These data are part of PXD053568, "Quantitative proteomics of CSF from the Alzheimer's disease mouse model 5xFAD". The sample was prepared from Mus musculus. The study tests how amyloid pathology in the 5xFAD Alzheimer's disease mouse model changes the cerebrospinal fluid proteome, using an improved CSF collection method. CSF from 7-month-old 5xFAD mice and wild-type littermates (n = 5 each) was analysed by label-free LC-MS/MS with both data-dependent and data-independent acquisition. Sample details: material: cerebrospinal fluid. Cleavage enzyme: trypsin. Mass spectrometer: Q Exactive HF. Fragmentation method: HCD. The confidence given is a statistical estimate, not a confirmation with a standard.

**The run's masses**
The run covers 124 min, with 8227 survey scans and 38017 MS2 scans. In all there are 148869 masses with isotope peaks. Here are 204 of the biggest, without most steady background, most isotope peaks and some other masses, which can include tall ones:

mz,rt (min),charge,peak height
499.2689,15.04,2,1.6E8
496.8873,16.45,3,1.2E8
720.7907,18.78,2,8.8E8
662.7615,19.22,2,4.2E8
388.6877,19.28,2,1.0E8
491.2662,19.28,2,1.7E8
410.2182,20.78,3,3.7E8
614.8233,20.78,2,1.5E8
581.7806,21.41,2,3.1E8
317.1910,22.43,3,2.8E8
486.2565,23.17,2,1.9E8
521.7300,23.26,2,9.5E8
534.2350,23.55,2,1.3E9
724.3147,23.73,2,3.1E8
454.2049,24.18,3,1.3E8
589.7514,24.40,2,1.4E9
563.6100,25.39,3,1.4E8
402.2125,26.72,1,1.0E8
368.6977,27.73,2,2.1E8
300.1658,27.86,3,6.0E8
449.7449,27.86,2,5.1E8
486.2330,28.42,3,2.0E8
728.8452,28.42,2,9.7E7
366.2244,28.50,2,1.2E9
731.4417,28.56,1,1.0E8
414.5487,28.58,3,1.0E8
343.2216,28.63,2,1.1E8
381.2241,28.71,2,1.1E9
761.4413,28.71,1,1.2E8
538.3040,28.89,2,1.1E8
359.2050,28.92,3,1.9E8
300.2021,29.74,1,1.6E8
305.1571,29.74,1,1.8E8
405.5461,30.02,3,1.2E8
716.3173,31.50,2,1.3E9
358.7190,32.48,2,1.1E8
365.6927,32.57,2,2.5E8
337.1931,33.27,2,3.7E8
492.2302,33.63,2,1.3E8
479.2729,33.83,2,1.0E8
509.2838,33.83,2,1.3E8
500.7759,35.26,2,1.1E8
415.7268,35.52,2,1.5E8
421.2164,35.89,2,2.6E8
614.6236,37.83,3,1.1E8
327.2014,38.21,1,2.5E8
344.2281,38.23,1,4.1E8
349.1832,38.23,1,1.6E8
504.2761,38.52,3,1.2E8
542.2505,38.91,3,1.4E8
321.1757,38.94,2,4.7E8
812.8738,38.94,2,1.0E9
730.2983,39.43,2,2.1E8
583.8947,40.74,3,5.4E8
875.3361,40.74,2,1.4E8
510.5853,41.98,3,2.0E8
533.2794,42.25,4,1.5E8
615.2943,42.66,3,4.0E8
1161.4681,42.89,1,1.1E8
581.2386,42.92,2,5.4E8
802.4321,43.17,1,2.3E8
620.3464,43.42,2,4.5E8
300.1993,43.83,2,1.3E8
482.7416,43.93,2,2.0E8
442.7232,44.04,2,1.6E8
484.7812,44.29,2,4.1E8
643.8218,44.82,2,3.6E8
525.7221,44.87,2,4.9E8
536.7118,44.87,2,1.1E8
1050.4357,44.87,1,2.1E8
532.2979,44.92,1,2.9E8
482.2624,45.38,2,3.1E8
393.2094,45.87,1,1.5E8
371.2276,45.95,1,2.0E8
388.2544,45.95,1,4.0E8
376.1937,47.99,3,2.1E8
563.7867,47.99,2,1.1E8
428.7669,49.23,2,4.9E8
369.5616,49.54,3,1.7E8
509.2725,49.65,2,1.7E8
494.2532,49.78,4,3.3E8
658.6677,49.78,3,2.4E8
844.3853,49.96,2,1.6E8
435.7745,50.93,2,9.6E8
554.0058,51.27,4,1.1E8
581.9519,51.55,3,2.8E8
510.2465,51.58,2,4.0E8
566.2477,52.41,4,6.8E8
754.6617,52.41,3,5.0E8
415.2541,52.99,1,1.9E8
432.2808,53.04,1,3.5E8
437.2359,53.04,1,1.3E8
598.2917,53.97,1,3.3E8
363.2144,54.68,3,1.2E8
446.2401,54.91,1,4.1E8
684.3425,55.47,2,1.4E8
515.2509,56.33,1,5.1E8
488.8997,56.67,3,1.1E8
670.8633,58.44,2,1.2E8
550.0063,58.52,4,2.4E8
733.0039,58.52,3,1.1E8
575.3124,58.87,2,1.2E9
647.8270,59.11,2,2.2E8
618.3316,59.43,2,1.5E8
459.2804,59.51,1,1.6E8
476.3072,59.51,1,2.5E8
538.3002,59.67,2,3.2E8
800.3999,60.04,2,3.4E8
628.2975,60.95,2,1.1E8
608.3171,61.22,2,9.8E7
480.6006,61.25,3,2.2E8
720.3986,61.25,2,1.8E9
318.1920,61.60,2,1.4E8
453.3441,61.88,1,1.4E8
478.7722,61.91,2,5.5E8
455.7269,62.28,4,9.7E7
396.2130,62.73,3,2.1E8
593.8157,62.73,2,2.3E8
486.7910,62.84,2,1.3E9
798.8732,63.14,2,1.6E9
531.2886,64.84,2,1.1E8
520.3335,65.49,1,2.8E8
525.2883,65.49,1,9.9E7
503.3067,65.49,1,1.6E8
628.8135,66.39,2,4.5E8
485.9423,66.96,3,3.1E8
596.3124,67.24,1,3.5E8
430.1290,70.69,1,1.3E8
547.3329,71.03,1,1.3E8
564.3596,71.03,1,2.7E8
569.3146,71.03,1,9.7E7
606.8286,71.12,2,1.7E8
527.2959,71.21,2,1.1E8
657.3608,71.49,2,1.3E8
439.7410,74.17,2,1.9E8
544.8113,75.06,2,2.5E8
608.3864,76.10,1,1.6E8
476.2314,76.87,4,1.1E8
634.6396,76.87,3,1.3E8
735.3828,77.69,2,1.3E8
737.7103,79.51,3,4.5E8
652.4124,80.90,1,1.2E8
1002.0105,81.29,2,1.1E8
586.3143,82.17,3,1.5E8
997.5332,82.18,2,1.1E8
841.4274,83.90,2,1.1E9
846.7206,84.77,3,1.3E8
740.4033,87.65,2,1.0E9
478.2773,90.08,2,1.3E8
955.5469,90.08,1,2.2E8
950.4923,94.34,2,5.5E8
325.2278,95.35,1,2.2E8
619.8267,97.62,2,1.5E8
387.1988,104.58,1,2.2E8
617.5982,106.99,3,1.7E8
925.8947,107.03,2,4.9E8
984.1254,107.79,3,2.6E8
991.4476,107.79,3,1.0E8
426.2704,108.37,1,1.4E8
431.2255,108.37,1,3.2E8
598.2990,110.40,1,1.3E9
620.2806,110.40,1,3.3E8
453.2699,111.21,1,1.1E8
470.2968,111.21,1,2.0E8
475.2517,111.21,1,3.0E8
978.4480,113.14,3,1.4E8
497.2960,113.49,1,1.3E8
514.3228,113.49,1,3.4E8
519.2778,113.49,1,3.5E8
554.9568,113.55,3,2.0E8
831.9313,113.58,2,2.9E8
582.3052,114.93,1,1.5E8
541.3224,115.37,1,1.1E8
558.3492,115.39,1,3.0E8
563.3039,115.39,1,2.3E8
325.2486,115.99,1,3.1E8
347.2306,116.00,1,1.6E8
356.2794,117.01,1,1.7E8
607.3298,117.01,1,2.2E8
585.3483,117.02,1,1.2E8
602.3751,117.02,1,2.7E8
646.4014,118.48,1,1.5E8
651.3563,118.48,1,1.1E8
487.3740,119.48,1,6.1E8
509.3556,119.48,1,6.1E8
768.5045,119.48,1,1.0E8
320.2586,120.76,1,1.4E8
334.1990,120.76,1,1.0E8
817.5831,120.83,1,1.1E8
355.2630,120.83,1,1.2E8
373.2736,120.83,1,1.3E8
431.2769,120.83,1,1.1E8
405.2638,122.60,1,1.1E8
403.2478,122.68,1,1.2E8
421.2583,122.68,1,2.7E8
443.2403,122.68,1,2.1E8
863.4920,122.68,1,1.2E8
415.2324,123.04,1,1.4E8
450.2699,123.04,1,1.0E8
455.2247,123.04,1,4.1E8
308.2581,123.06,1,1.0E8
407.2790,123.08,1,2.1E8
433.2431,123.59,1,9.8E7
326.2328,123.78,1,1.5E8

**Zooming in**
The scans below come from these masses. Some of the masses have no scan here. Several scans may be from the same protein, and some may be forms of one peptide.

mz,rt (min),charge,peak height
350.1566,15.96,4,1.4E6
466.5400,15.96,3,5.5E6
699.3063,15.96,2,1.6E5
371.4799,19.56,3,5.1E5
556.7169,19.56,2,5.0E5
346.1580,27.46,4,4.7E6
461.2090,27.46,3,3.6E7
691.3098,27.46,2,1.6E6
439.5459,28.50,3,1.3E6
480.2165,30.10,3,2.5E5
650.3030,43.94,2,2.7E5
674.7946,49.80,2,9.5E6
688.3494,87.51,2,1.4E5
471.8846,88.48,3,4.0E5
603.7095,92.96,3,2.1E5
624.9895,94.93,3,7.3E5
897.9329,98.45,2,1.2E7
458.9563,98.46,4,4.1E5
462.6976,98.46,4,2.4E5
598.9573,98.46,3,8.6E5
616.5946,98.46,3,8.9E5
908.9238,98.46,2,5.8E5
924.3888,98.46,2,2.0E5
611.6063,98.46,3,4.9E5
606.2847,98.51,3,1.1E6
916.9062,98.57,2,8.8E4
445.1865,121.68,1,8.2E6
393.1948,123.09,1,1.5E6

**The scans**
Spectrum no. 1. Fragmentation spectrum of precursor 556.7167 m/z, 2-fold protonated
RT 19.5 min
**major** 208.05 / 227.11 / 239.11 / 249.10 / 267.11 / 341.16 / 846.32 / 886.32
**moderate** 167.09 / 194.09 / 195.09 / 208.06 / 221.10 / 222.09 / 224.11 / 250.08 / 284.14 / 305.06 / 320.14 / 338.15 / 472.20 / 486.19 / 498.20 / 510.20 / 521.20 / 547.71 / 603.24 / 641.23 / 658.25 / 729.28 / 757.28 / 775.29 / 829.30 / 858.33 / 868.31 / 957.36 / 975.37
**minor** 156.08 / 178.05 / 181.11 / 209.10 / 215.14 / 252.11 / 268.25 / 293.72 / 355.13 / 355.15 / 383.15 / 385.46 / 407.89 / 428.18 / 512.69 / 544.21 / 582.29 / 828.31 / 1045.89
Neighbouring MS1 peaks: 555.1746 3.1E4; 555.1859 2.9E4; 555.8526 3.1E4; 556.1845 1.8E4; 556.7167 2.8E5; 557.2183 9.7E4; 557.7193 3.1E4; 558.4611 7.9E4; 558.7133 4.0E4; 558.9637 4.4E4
Peaks accounted for:
  167.09 int. GH-CO
  195.09 int. GH
  209.10 y2-H2O+
  227.11 y2+
  239.11 a2+
  249.10 b2-H2O+
  252.11 int. GGH
  267.11 b2+
  284.14 y3+
  320.14 b3-H2O+
  338.15 b3+
  341.16 y4+
  383.15 int. MGGH
  472.20 y5+
  510.20 b5+
  547.71 p-H2O++
  603.24 y6+
  641.23 b6+
  757.28 y8-H2O+
  775.29 y8+
  828.31 y9-H2O+
  829.30 b8+
  846.32 y9+
  858.33 a9+
  868.31 b9-H2O+
  886.32 b9+
  957.36 y10-H2O+
  975.37 y10+
Peptide candidates: {"HEAGDMMGGHA": 0.99}
From: Cathepsin B (Ctsb, P10605)

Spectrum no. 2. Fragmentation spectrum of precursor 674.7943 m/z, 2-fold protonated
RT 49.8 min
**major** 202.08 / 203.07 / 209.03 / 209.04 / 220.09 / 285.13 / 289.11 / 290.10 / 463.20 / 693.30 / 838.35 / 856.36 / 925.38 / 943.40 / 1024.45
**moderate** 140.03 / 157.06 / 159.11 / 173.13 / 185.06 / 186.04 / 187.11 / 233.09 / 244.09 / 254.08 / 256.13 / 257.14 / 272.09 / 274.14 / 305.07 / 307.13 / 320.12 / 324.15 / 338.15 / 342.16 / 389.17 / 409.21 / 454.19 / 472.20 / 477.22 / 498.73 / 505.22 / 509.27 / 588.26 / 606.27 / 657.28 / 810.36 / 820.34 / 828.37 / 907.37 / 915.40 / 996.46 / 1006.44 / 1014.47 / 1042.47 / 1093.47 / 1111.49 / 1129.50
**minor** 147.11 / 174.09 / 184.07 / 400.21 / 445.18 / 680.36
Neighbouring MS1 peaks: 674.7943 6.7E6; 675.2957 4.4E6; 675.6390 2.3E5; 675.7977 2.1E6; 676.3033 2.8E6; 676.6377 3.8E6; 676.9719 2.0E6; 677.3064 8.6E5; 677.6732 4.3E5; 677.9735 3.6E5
Peaks accounted for:
  159.11 int. SV-CO
  187.11 int. SV
  202.08 y2-H2O+
  203.07 y2-NH3+
  220.09 y2+
  256.13 int. SVS-H2O
  257.14 a2+
  274.14 int. SVS
  285.13 b2+
  289.11 y3-H2O+
  290.10 y3-NH3+
  307.13 y3+
  324.15 b3-H2O+
  338.15 b6-H2O++
  342.16 b3+
  389.17 y4-NH3+
  463.20 b8-H2O++
  472.20 b8++
  477.22 a4+
  505.22 b4+
  588.26 b5-H2O+
  606.27 b5+
  693.30 b6+
  828.37 a7+
  838.35 b7-H2O+
  856.36 b7+
  915.40 a8+
  925.38 b8-H2O+
  943.40 b8+
  1014.47 a9+
  1024.45 b9-H2O+
  1042.47 b9+
  1111.49 b10-H2O+
  1129.50 b10+
Peptide candidates: {"HFGYTSYSVSNS": 0.99}
From: Cathepsin B (Ctsb, P10605)

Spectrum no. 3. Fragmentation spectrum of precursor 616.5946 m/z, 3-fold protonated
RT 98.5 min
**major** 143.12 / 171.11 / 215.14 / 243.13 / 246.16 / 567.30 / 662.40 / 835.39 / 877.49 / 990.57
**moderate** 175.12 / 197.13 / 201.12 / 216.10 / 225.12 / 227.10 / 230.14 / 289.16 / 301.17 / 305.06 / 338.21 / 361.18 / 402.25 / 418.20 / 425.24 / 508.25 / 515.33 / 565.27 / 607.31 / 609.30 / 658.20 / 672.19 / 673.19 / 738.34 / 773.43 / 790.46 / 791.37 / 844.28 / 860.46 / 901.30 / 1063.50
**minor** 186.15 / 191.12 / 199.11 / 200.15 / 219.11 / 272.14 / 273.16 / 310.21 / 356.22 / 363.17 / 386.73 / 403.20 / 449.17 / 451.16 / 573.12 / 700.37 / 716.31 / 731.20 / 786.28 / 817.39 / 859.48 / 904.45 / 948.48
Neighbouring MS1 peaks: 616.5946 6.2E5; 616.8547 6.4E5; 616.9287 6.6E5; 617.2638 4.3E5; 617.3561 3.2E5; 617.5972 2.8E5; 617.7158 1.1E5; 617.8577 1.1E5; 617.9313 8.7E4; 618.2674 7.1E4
Peaks accounted for:
  143.12 a2+
  171.11 b2+
  175.12 y1+
  246.16 y2+
  361.18 y3+
  418.20 y7++
  508.25 y4+
  609.30 y5+
  672.19 b6+
  738.34 y6+
  817.39 y7-H2O+
  835.39 y7+
  948.48 y8+
  1063.50 y9+
Peptide candidates: {"VAFGEDIDLPETFDAR plus an iron(III) ion in place of three protons (+52.911 Da), site not determined": 0.90}
From: Cathepsin B (Ctsb, P10605)

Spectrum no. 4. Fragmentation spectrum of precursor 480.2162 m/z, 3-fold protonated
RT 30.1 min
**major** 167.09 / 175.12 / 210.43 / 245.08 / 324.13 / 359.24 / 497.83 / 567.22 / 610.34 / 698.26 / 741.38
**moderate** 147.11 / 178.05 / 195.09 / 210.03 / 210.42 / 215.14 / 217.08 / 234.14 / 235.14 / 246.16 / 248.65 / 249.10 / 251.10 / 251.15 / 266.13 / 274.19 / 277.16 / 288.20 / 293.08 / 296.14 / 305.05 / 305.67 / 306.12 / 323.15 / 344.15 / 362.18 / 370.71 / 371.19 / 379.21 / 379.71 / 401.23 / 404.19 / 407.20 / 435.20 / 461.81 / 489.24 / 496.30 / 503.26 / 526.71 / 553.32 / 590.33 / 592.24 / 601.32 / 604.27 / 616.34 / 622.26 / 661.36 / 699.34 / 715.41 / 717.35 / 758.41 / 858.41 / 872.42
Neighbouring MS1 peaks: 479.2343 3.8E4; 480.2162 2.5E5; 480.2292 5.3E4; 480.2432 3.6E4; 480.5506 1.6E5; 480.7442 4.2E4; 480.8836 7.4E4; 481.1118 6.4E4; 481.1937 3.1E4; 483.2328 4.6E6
Peaks accounted for:
  167.09 a1+
  175.12 y1+
  195.09 b1+
  248.65 y4++
  266.13 int. GHA
  277.16 y5++
  288.20 y2+
  296.14 a2+
  305.67 y6++
  306.12 b2-H2O+
  323.15 int. GGHA
  324.13 b2+
  359.24 y3+
  371.19 y7++
  379.21 int. GHAI
  496.30 y4+
  553.32 y5+
  567.22 b5+
  610.34 y6+
  698.26 b6+
  741.38 y7+
  872.42 y8+
Peptide candidates: {"[+57.0215]-HEAGDMMGGHAIR": 0.65, "H[+57.0215]EAGDMMGGHAIR": 0.25}
The site of the modification is ambiguous.
From: Cathepsin B (Ctsb, P10605)

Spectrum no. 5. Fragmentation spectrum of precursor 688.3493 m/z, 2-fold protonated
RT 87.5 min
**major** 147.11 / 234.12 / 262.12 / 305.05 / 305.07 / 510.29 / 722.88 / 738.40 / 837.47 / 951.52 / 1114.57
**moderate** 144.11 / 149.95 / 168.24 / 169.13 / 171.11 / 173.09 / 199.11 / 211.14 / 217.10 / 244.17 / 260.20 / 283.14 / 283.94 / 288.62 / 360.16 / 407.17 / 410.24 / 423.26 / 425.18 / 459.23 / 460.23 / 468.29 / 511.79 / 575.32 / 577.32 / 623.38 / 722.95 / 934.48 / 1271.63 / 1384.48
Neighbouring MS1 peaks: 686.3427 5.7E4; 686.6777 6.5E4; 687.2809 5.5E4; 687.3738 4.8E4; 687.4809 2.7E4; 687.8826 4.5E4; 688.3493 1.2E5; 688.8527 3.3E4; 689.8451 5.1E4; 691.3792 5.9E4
Peaks accounted for:
  147.11 y1+
  234.12 a2+
  260.20 y2+
  262.12 b2+
  407.17 b3-H2O+
  423.26 y3+
  425.18 b3+
  510.29 y4+
  623.38 y5+
  738.40 y6+
  837.47 y7+
  934.48 y8-NH3+
  951.52 y8+
  1114.57 y9+
Peptide candidates: {"NFYNVDISYLK": 0.99}
From: Cathepsin B (Ctsb, P10605)

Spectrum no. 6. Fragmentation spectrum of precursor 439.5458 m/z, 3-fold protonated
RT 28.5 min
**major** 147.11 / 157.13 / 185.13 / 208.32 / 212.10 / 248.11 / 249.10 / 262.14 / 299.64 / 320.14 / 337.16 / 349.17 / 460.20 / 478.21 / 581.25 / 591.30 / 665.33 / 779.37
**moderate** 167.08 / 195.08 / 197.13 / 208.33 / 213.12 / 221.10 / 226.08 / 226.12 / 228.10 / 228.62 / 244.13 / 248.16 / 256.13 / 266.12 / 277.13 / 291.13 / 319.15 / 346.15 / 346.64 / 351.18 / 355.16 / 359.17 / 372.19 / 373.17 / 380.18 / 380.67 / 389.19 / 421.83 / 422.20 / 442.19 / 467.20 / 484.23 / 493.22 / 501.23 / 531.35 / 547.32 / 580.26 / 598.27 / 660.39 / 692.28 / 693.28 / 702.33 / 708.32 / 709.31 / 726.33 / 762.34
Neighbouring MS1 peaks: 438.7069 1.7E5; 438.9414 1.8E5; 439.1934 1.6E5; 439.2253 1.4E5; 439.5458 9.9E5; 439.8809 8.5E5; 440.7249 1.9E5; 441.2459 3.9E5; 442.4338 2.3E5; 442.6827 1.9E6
Peaks accounted for:
  147.11 y1+
  244.13 y2-H2O+
  248.11 b2-H2O+
  249.10 b2-NH3+
  262.14 y2+
  266.12 b2+
  291.13 b5-NH3++
  299.64 b5++
  319.15 b3-H2O+
  320.14 b3-NH3+
  337.16 b3+
  349.17 y3+
  351.18 y6-H2O++
  355.16 b6-NH3++
  460.20 y4-H2O+
  467.20 b4-NH3+
  478.21 y4+
  484.23 b4+
  580.26 b5-H2O+
  581.25 b5-NH3+
  591.30 y5+
  598.27 b5+
  702.33 y6-NH3+
  708.32 b6-H2O+
  709.31 b6-NH3+
  726.33 b6+
Peptide candidates: {"QHAFNQLESDK": 0.99}
From: Polypeptide N-acetylgalactosaminyltransferase 16 (Galnt16, Q9JJ61)

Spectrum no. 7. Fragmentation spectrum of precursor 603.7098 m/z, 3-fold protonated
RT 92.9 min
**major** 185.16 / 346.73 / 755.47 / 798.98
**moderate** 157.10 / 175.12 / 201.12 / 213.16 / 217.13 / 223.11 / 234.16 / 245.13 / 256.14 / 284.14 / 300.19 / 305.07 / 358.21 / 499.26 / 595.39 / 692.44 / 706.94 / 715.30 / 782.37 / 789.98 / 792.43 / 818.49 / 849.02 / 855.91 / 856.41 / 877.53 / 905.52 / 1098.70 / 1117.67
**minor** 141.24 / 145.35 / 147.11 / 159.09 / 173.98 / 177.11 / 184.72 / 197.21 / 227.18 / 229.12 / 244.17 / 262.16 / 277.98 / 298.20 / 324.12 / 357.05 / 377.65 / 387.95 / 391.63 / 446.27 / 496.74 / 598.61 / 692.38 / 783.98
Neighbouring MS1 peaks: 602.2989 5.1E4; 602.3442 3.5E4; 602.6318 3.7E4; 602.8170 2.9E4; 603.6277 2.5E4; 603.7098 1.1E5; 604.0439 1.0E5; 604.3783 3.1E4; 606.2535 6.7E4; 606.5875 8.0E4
Peaks accounted for:
  175.12 y1+
  185.16 a2+
  213.16 b2+
  227.18 int. LL
  298.20 y5++
  300.19 b3+
  346.73 y6++
  595.39 y5+
  692.44 y6+
  706.94 y13++
  755.47 y14++
  789.98 y15-H2O++
  798.98 y15++
  877.53 a9+
  905.52 b9+
  1098.70 y10+
  1117.67 b11+
Peptide candidates: {"LVSPASRPPVLPPLLPR": 0.99}
From: VPS10 domain-containing receptor SorCS3 (Sorcs3, Q8VI51)

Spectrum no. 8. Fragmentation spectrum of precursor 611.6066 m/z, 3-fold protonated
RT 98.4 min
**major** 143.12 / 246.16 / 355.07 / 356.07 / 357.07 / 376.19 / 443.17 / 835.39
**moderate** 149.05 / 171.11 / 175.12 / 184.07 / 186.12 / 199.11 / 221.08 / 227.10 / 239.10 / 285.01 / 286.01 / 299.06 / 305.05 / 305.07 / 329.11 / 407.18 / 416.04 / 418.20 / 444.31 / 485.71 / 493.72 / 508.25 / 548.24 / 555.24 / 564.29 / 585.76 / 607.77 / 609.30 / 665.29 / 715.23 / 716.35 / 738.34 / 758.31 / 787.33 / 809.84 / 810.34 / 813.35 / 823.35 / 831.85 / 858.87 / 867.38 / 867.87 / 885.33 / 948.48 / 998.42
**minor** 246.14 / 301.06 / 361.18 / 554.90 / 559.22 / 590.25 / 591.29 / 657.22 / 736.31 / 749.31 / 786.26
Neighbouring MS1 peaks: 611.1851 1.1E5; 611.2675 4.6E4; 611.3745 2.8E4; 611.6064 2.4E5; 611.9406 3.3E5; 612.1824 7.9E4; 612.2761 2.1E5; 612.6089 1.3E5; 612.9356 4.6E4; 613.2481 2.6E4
Relative to scan 3, the neutral mass is about 14.96 Da lighter. Recurring here: scan 3's y2+, y3+, y4+, y5+, y6+, y7+, y7++ and y8+.
Peaks accounted for:
  143.12 a2+
  171.11 b2+
  175.12 y1+
  199.11 int. PE-CO
  227.10 int. PE
  246.16 y2+
  361.18 y3+
  418.20 y7++
  508.25 y4+
  554.90 y14+++
  555.24 y14+++ isotope
  590.25 int. PETFD
  591.29 y5-H2O+
  607.77 y10++
  609.30 y5+
  665.29 y11++
  738.34 y6+
  749.31 y13-H2O++
  758.31 y13++
  831.85 y14++
  835.39 y7+
  858.87 y15-NH3++
  867.38 y15++
  867.87 y15++ isotope
  885.33 b8+
  948.48 y8+
  998.42 b9+
Peptide candidates: {"VAFGEDIDLPETFDAR, carrying a calcium ion in place of two protons (+37.947 Da) at an undetermined site": 0.90}
From: Cathepsin B (Ctsb, P10605)

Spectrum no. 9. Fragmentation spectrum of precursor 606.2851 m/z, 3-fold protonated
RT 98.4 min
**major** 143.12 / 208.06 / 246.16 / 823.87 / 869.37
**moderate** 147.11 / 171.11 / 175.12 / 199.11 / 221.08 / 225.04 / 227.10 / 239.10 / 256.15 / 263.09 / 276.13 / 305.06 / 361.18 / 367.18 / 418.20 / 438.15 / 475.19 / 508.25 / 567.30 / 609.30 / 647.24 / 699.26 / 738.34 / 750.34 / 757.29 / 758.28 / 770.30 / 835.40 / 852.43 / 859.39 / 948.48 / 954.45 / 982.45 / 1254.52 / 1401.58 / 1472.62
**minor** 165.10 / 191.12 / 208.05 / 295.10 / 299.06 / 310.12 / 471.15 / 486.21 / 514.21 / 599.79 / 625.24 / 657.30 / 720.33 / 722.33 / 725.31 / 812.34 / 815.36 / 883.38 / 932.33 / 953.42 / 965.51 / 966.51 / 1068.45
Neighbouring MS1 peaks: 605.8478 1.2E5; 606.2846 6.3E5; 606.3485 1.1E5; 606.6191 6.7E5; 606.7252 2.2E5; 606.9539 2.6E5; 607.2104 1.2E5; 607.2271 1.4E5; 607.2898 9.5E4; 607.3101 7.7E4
Compared with scan 8, the neutral mass is about 15.96 Da lighter. The peaks in common include that scan's y2+, y3+, y4+, y5+, y6+, y7+, y7++ and y8+. Moved by the same mass, divided by the ion's charge: that scan's b8+ to 869.37, b9+ to 982.45, y10++ to 599.79, y11++ to 657.30, y13++ to 750.34.
Peaks accounted for:
  143.12 a2+
  171.11 b2+
  175.12 y1+
  199.11 int. PE-CO
  227.10 int. PE
  246.16 y2+
  276.13 int. AFG
  361.18 y3+
  418.20 y7++
  508.25 y4+
  599.79 y10++
  609.30 y5+
  657.30 y11++
  720.33 y6-H2O+
  738.34 y6+
  750.34 y13++
  815.36 y14-NH3++
  823.87 y14++
  835.40 y7+
  859.39 y15++
  869.37 b8+
  948.48 y8+
  954.45 a9+
  982.45 b9+
Peptide candidates: {"VAFGEDIDLPETFDAR and a sodium ion in place of a proton (+21.982 Da), position not fixed by the fragments": 0.90}
From: Cathepsin B (Ctsb, P10605)

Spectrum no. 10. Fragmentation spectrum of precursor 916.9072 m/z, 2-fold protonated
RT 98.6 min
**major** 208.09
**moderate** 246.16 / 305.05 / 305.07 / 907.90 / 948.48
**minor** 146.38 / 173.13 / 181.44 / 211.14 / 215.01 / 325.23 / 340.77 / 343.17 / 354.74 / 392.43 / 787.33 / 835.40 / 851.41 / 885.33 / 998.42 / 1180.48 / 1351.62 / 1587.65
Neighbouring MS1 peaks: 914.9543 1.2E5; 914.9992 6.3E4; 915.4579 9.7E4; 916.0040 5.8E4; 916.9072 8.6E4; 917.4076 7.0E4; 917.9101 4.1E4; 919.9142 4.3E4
Peaks accounted for:
  246.16 y2+
  343.17 y3-H2O+
  835.40 y7+
  885.33 b8+
  907.90 p-H2O++
  948.48 y8+
  998.42 b9+
  1587.65 b14+
Peptide candidates: {"VAFGEDIDLPETFDAR plus a potassium ion in place of a proton (+37.956 Da), site not determined": 0.40}
From: Cathepsin B (Ctsb, P10605), if the peptide is right

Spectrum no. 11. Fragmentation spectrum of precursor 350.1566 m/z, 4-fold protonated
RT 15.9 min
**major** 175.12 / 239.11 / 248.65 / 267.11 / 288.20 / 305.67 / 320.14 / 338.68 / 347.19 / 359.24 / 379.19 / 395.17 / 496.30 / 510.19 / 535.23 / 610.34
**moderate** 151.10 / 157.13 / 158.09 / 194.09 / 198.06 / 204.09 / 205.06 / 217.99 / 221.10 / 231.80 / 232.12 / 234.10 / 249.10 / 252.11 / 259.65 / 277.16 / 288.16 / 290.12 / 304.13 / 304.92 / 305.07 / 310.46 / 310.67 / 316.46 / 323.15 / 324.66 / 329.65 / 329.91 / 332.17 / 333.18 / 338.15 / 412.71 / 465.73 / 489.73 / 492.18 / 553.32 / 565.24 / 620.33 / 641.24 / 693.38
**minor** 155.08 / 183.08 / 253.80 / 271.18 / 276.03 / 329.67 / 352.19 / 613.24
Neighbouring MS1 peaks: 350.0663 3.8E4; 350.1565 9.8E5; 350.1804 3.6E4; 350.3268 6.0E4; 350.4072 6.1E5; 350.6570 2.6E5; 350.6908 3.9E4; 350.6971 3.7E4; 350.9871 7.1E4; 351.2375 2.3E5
Compared with scan 1, this peptide measures about 285.18 Da heavier. Shared peaks include that scan's b2+, b3+, b5+ and b6+.
Peaks accounted for:
  158.09 y1-NH3+
  175.12 y1+
  205.06 int. M[+15.9949]G
  239.11 a2+
  248.65 y4++
  249.10 b2-H2O+
  252.11 int. GGH
  267.11 b2+
  271.18 y2-NH3+
  277.16 y5++
  288.20 y2+
  305.67 y6++
  320.14 b3-H2O+
  323.15 int. GGHA
  338.15 b3+
  347.19 y7-CH4SO++
  359.24 y3+
  379.19 y7++
  395.17 b4+
  492.18 b5-H2O+
  496.30 y4+
  510.19 b5+
  553.32 y5+
  610.34 y6+
  613.24 a6+
  641.24 b6+
  693.38 y7-CH4SO+
Peptide candidates: {"HEAGDMM[+15.9949]GGHAIR": 0.99}
From: Cathepsin B (Ctsb, P10605)

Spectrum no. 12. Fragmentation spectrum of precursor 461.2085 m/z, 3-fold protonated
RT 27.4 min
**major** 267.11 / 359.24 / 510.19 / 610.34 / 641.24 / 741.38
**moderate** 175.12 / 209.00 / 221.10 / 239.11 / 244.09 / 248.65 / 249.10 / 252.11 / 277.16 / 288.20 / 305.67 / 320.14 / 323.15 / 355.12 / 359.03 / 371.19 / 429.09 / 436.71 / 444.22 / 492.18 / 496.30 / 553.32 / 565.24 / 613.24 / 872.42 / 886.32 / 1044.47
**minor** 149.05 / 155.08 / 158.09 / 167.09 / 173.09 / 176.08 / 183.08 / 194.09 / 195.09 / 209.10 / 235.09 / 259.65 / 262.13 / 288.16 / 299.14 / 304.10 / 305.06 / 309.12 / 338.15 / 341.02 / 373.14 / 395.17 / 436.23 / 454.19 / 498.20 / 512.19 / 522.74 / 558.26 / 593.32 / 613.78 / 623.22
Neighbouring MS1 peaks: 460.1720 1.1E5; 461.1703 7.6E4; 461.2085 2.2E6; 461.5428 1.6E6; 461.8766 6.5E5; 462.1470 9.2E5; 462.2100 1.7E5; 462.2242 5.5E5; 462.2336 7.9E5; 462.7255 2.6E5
Against scan 11, this peptide measures about 15.99 Da lighter. Shared peaks include scan 11's y2+, y3+, y4+, y4++, y5+, y5++, y6+ and y6++. Shifted by that mass, divided by the ion's charge: that scan's y7++ to 371.19.
Peaks accounted for:
  158.09 y1-NH3+
  167.09 int. GH-CO
  175.12 y1+
  195.09 int. GH
  209.10 int. HA
  239.11 a2+
  244.09 int. AGD
  248.65 y4++
  249.10 b2-H2O+
  252.11 int. GGH
  267.11 b2+
  277.16 y5++
  288.20 y2+
  304.10 int. GDM
  305.67 y6++
  320.14 b3-H2O+
  323.15 int. GGHA
  338.15 b3+
  359.24 y3+
  371.19 y7++
  373.14 int. EAGD
  395.17 b4+
  436.71 y8++
  492.18 b5-H2O+
  496.30 y4+
  510.19 b5+
  512.19 b10++
  522.74 y10++
  553.32 y5+
  558.26 y11++
  593.32 y6-NH3+
  610.34 y6+
  613.24 a6+
  613.78 y12-H2O++
  623.22 b6-H2O+
  641.24 b6+
  741.38 y7+
  872.42 y8+
  886.32 b9+
  1044.47 y10+
Peptide candidates: {"HEAGDMMGGHAIR": 0.99}
From: Cathepsin B (Ctsb, P10605)

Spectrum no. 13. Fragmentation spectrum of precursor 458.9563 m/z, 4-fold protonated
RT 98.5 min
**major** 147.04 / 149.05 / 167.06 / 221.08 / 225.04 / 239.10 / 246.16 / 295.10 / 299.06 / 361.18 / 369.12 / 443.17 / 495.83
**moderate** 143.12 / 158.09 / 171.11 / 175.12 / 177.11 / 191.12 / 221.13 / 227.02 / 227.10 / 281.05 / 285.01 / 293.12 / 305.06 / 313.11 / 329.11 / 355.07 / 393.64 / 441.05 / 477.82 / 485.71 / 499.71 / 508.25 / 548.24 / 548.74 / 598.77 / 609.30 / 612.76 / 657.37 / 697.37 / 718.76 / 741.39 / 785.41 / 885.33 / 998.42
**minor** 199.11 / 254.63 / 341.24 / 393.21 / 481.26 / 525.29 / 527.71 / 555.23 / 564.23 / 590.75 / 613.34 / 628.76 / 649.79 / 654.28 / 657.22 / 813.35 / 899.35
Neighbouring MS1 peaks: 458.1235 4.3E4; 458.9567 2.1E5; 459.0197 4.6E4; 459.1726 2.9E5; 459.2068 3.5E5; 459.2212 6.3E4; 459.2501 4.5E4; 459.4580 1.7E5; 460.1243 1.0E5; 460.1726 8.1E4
The same neutral mass as scan 8, at another charge and at about the same time. A modification may sit on another residue here, which would move the fragments between the two sites. The peaks in common include scan 8's b2+, b8+, b9+, y1+, y2+, y3+, y4+ and y5+.
Peaks accounted for:
  143.12 a2+
  158.09 y1-NH3+
  171.11 b2+
  175.12 y1+
  246.16 y2+
  254.63 y4++
  361.18 y3+
  508.25 y4+
  609.30 y5+
  657.22 b6+
  885.33 b8+
  998.42 b9+
Peptide candidates: {"VAFGEDIDLPETFDAR and a calcium ion in place of two protons (+37.947 Da), position not fixed by the fragments": 0.90}
From: Cathepsin B (Ctsb, P10605)

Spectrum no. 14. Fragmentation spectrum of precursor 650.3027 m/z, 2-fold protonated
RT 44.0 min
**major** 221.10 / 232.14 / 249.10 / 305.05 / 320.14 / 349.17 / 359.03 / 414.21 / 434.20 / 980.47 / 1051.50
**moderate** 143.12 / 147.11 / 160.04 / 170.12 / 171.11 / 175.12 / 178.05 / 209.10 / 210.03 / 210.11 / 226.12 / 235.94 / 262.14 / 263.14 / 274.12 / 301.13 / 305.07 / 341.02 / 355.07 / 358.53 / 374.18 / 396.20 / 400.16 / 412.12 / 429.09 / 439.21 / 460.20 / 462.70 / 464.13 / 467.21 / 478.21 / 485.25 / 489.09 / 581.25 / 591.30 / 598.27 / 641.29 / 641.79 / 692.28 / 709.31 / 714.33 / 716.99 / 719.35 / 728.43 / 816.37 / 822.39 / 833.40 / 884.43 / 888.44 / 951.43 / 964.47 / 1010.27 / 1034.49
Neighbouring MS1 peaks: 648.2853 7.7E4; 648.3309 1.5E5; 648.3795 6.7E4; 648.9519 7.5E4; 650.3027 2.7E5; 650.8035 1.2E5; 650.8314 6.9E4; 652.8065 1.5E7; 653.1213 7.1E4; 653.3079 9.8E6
Relative to scan 6, this peptide measures about 17.02 Da lighter. Shared peaks include that scan's y1+, y2+, y3+, y4+ and y5+. Shifted by that mass: scan 6's b2+ to 249.10, b3+ to 320.14, b4+ to 467.21, b5+ to 581.25, b6+ to 709.31.
Peaks accounted for:
  147.11 y1+
  209.10 int. HA
  221.10 a2+
  249.10 b2+
  262.14 y2+
  320.14 b3+
  349.17 y3+
  439.21 a4+
  460.20 y4-H2O+
  467.21 b4+
  478.21 y4+
  581.25 b5+
  591.30 y5+
  641.29 p-H2O++
  641.79 p-NH3++
  692.28 b6-NH3+
  709.31 b6+
  719.35 y6+
  816.37 y7-NH3+
  822.39 b7+
  833.40 y7+
  951.43 b8+
  980.47 y8+
  1034.49 y9-NH3+
  1051.50 y9+
Peptide candidates: {"[-17.0265]-QHAFNQLESDK": 0.99}
From: Polypeptide N-acetylgalactosaminyltransferase 16 (Galnt16, Q9JJ61)

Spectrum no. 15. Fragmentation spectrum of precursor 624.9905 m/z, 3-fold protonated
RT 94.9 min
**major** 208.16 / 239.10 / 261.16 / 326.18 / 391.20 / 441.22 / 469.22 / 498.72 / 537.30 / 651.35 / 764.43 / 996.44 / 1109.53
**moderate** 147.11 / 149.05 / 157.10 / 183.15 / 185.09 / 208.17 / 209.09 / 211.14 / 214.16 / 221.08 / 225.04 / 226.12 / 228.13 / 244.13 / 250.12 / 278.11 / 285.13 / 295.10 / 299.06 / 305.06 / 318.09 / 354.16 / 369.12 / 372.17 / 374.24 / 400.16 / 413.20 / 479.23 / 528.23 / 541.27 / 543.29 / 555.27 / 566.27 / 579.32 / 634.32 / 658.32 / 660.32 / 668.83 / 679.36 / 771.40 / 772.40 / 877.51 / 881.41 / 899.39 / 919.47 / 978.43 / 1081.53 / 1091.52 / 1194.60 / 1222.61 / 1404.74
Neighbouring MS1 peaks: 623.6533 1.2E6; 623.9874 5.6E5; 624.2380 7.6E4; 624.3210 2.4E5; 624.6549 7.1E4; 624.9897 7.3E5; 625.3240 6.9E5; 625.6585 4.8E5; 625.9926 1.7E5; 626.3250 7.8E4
Peaks accounted for:
  147.11 y1+
  157.10 a2+
  183.15 int. PL-CO
  185.09 b2+
  211.14 int. PL
  228.13 int. IN
  244.13 y2-NH3+
  250.12 int. NY-CO
  261.16 y2+
  278.11 int. NY
  285.13 int. FH
  318.09 int. SDD
  354.16 int. SFH-H2O
  372.17 int. SFH
  374.24 y3+
  391.20 int. INY
  413.20 int. PLSD
  441.22 a4+
  469.22 b4+
  498.72 b9++
  528.23 int. PLSDD
  537.30 y4+
  555.27 b10++
  566.27 b5+
  634.32 y5-NH3+
  651.35 y5+
  660.32 b12-NH3++
  668.83 b12++
  679.36 b6+
  764.43 y6+
  771.40 y13++
  877.51 y7+
  881.41 b8+
  978.43 b9-H2O+
  996.44 b9+
  1081.53 a10+
  1091.52 b10-H2O+
  1109.53 b10+
  1194.60 y10+
  1222.61 b11+
  1404.74 y12+
Peptide candidates: {"PSFHPLSDDLINYINK": 0.99}
From: Cathepsin B (Ctsb, P10605)

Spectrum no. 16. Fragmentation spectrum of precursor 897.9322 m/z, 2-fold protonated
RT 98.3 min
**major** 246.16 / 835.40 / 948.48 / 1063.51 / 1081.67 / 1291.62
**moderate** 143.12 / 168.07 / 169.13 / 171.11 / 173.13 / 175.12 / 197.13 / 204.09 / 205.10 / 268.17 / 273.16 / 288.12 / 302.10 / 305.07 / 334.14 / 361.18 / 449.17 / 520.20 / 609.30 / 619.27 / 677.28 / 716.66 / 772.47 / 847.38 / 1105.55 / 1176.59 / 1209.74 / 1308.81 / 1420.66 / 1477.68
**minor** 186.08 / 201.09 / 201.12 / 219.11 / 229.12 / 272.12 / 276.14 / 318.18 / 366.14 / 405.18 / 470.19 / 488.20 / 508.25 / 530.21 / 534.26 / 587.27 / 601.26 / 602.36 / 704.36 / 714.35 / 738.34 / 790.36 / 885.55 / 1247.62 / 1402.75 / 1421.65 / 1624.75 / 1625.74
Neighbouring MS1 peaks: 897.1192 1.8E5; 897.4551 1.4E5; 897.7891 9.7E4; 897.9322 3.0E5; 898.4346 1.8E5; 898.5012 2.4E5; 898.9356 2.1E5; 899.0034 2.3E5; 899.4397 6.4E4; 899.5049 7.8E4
Against scan 9, this peptide measures about 21.98 Da lighter. Recurring here: scan 9's y1+, y2+, y3+, y4+, y5+, y6+, y7+ and y8+. Shifted by that mass: that scan's b8+ to 847.38.
Peaks accounted for:
  143.12 a2+
  171.11 b2+
  175.12 y1+
  201.12 int. DI-CO
  205.10 int. FG
  219.11 int. AF
  229.12 int. DI
  246.16 y2+
  276.14 int. AFG
  302.10 int. GED
  318.18 b3+
  334.14 int. FGE
  361.18 y3+
  405.18 int. AFGE
  449.17 int. FGED
  508.25 y4+
  601.26 b6-H2O+
  609.30 y5+
  619.27 b6+
  714.35 b7-H2O+
  738.34 y6+
  835.40 y7+
  847.38 b8+
  948.48 y8+
  1063.51 y9+
  1176.59 y10+
  1291.62 y11+
  1420.66 y12+
  1477.68 y13+
  1624.75 y14+
Peptide candidates: {"VAFGEDIDLPETFDAR": 0.99}
From: Cathepsin B (Ctsb, P10605)
Likely also present: SEAAEVQPVIGISQLVR (2+, m/z 898.50): b3+ 288.12, b5+ 488.20, b6+ 587.27, y5+ 602.36, y7+ 772.47, y8+ 885.55, y10+ 1081.67, y11+ 1209.74, y12+ 1308.81

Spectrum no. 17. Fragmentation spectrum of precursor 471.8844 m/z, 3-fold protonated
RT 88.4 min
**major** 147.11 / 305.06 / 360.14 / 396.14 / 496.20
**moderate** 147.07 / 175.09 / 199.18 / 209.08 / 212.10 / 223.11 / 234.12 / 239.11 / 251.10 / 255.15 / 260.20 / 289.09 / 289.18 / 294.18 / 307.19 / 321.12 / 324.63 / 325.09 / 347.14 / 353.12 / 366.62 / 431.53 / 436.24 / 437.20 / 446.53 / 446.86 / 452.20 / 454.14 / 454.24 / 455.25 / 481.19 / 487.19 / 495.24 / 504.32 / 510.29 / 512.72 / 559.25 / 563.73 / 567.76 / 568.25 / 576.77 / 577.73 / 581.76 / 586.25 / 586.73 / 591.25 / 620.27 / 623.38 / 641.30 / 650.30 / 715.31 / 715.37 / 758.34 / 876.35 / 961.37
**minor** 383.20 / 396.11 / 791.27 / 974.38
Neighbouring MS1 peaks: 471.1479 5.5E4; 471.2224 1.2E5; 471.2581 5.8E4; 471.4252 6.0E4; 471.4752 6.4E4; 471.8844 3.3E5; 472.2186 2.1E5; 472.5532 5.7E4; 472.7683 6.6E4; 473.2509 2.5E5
Relative to scan 5, the neutral mass is about 37.95 Da heavier. Recurring here: scan 5's y1+, y2+, y4+ and y5+.
Peaks accounted for:
  147.11 y1+
  234.12 a2+
  260.20 y2+
  495.24 y8++
  510.29 y4+
  567.76 y9-H2O++
  568.25 y9-NH3++
  576.77 y9++
  623.38 y5+
  641.30 y10-H2O++
  650.30 y10++
  758.34 y6-H2O+
  791.27 b6+
Peptide candidates: {"NFYNVDISYLK, carrying a calcium ion in place of two protons (+37.947 Da) at an undetermined site": 0.90}
From: Cathepsin B (Ctsb, P10605)

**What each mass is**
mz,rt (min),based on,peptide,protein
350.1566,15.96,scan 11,HEAGDMM[+15.9949]GGHAIR,Ctsb
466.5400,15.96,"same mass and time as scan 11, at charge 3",HEAGDMM[+15.9949]GGHAIR,Ctsb
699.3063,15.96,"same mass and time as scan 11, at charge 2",HEAGDMM[+15.9949]GGHAIR,Ctsb
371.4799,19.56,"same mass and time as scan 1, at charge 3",HEAGDMMGGHA,Ctsb
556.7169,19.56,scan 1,HEAGDMMGGHA,Ctsb
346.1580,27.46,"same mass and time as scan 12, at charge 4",HEAGDMMGGHAIR,Ctsb
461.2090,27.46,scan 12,HEAGDMMGGHAIR,Ctsb
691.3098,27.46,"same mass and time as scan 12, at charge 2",HEAGDMMGGHAIR,Ctsb
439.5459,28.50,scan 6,QHAFNQLESDK,Galnt16
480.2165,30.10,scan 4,[+57.0215]-HEAGDMMGGHAIR (site uncertain),Ctsb
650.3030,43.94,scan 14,[-17.0265]-QHAFNQLESDK,Galnt16
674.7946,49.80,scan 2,HFGYTSYSVSNS,Ctsb
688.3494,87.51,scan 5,NFYNVDISYLK,Ctsb
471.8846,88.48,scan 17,"NFYNVDISYLK and a calcium ion in place of two protons (+37.947 Da), position not fixed by the fragments",Ctsb
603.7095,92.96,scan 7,LVSPASRPPVLPPLLPR,Sorcs3
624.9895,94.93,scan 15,PSFHPLSDDLINYINK,Ctsb
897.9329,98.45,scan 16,VAFGEDIDLPETFDAR,Ctsb
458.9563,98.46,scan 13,VAFGEDIDLPETFDAR with a calcium ion in place of two protons (+37.947 Da) (unlocalised),Ctsb
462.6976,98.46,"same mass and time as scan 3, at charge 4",VAFGEDIDLPETFDAR + an iron(III) ion in place of three protons (+52.911 Da) (site open),Ctsb
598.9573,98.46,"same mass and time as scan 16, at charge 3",VAFGEDIDLPETFDAR,Ctsb
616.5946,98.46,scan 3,VAFGEDIDLPETFDAR with an iron(III) ion in place of three protons (+52.911 Da); the site is not settled,Ctsb
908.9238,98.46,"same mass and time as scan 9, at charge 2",VAFGEDIDLPETFDAR with a sodium ion in place of a proton (+21.982 Da); the site is not settled,Ctsb
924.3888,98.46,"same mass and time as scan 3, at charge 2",VAFGEDIDLPETFDAR with an iron(III) ion in place of three protons (+52.911 Da); the site is not settled,Ctsb
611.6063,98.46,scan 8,"VAFGEDIDLPETFDAR, carrying a calcium ion in place of two protons (+37.947 Da) at an undetermined site",Ctsb
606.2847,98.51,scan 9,"VAFGEDIDLPETFDAR, carrying a sodium ion in place of a proton (+21.982 Da) at an undetermined site",Ctsb
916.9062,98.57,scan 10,VAFGEDIDLPETFDAR with a potassium ion in place of a proton (+37.956 Da); the site is not settled (only a guess),"Ctsb, if the peptide is right"
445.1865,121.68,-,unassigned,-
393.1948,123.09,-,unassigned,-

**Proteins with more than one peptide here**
- Scans 1, 2, 3, 4, 5, 8, 9, 11, 12, 13, 15, 16 and 17: 6 peptides of Cathepsin B (Ctsb, P10605). These scans cover residues 21-36, 46-56, 72-87, 224-235 and 269-281 of its 339 residues. Scan 10 may belong here too.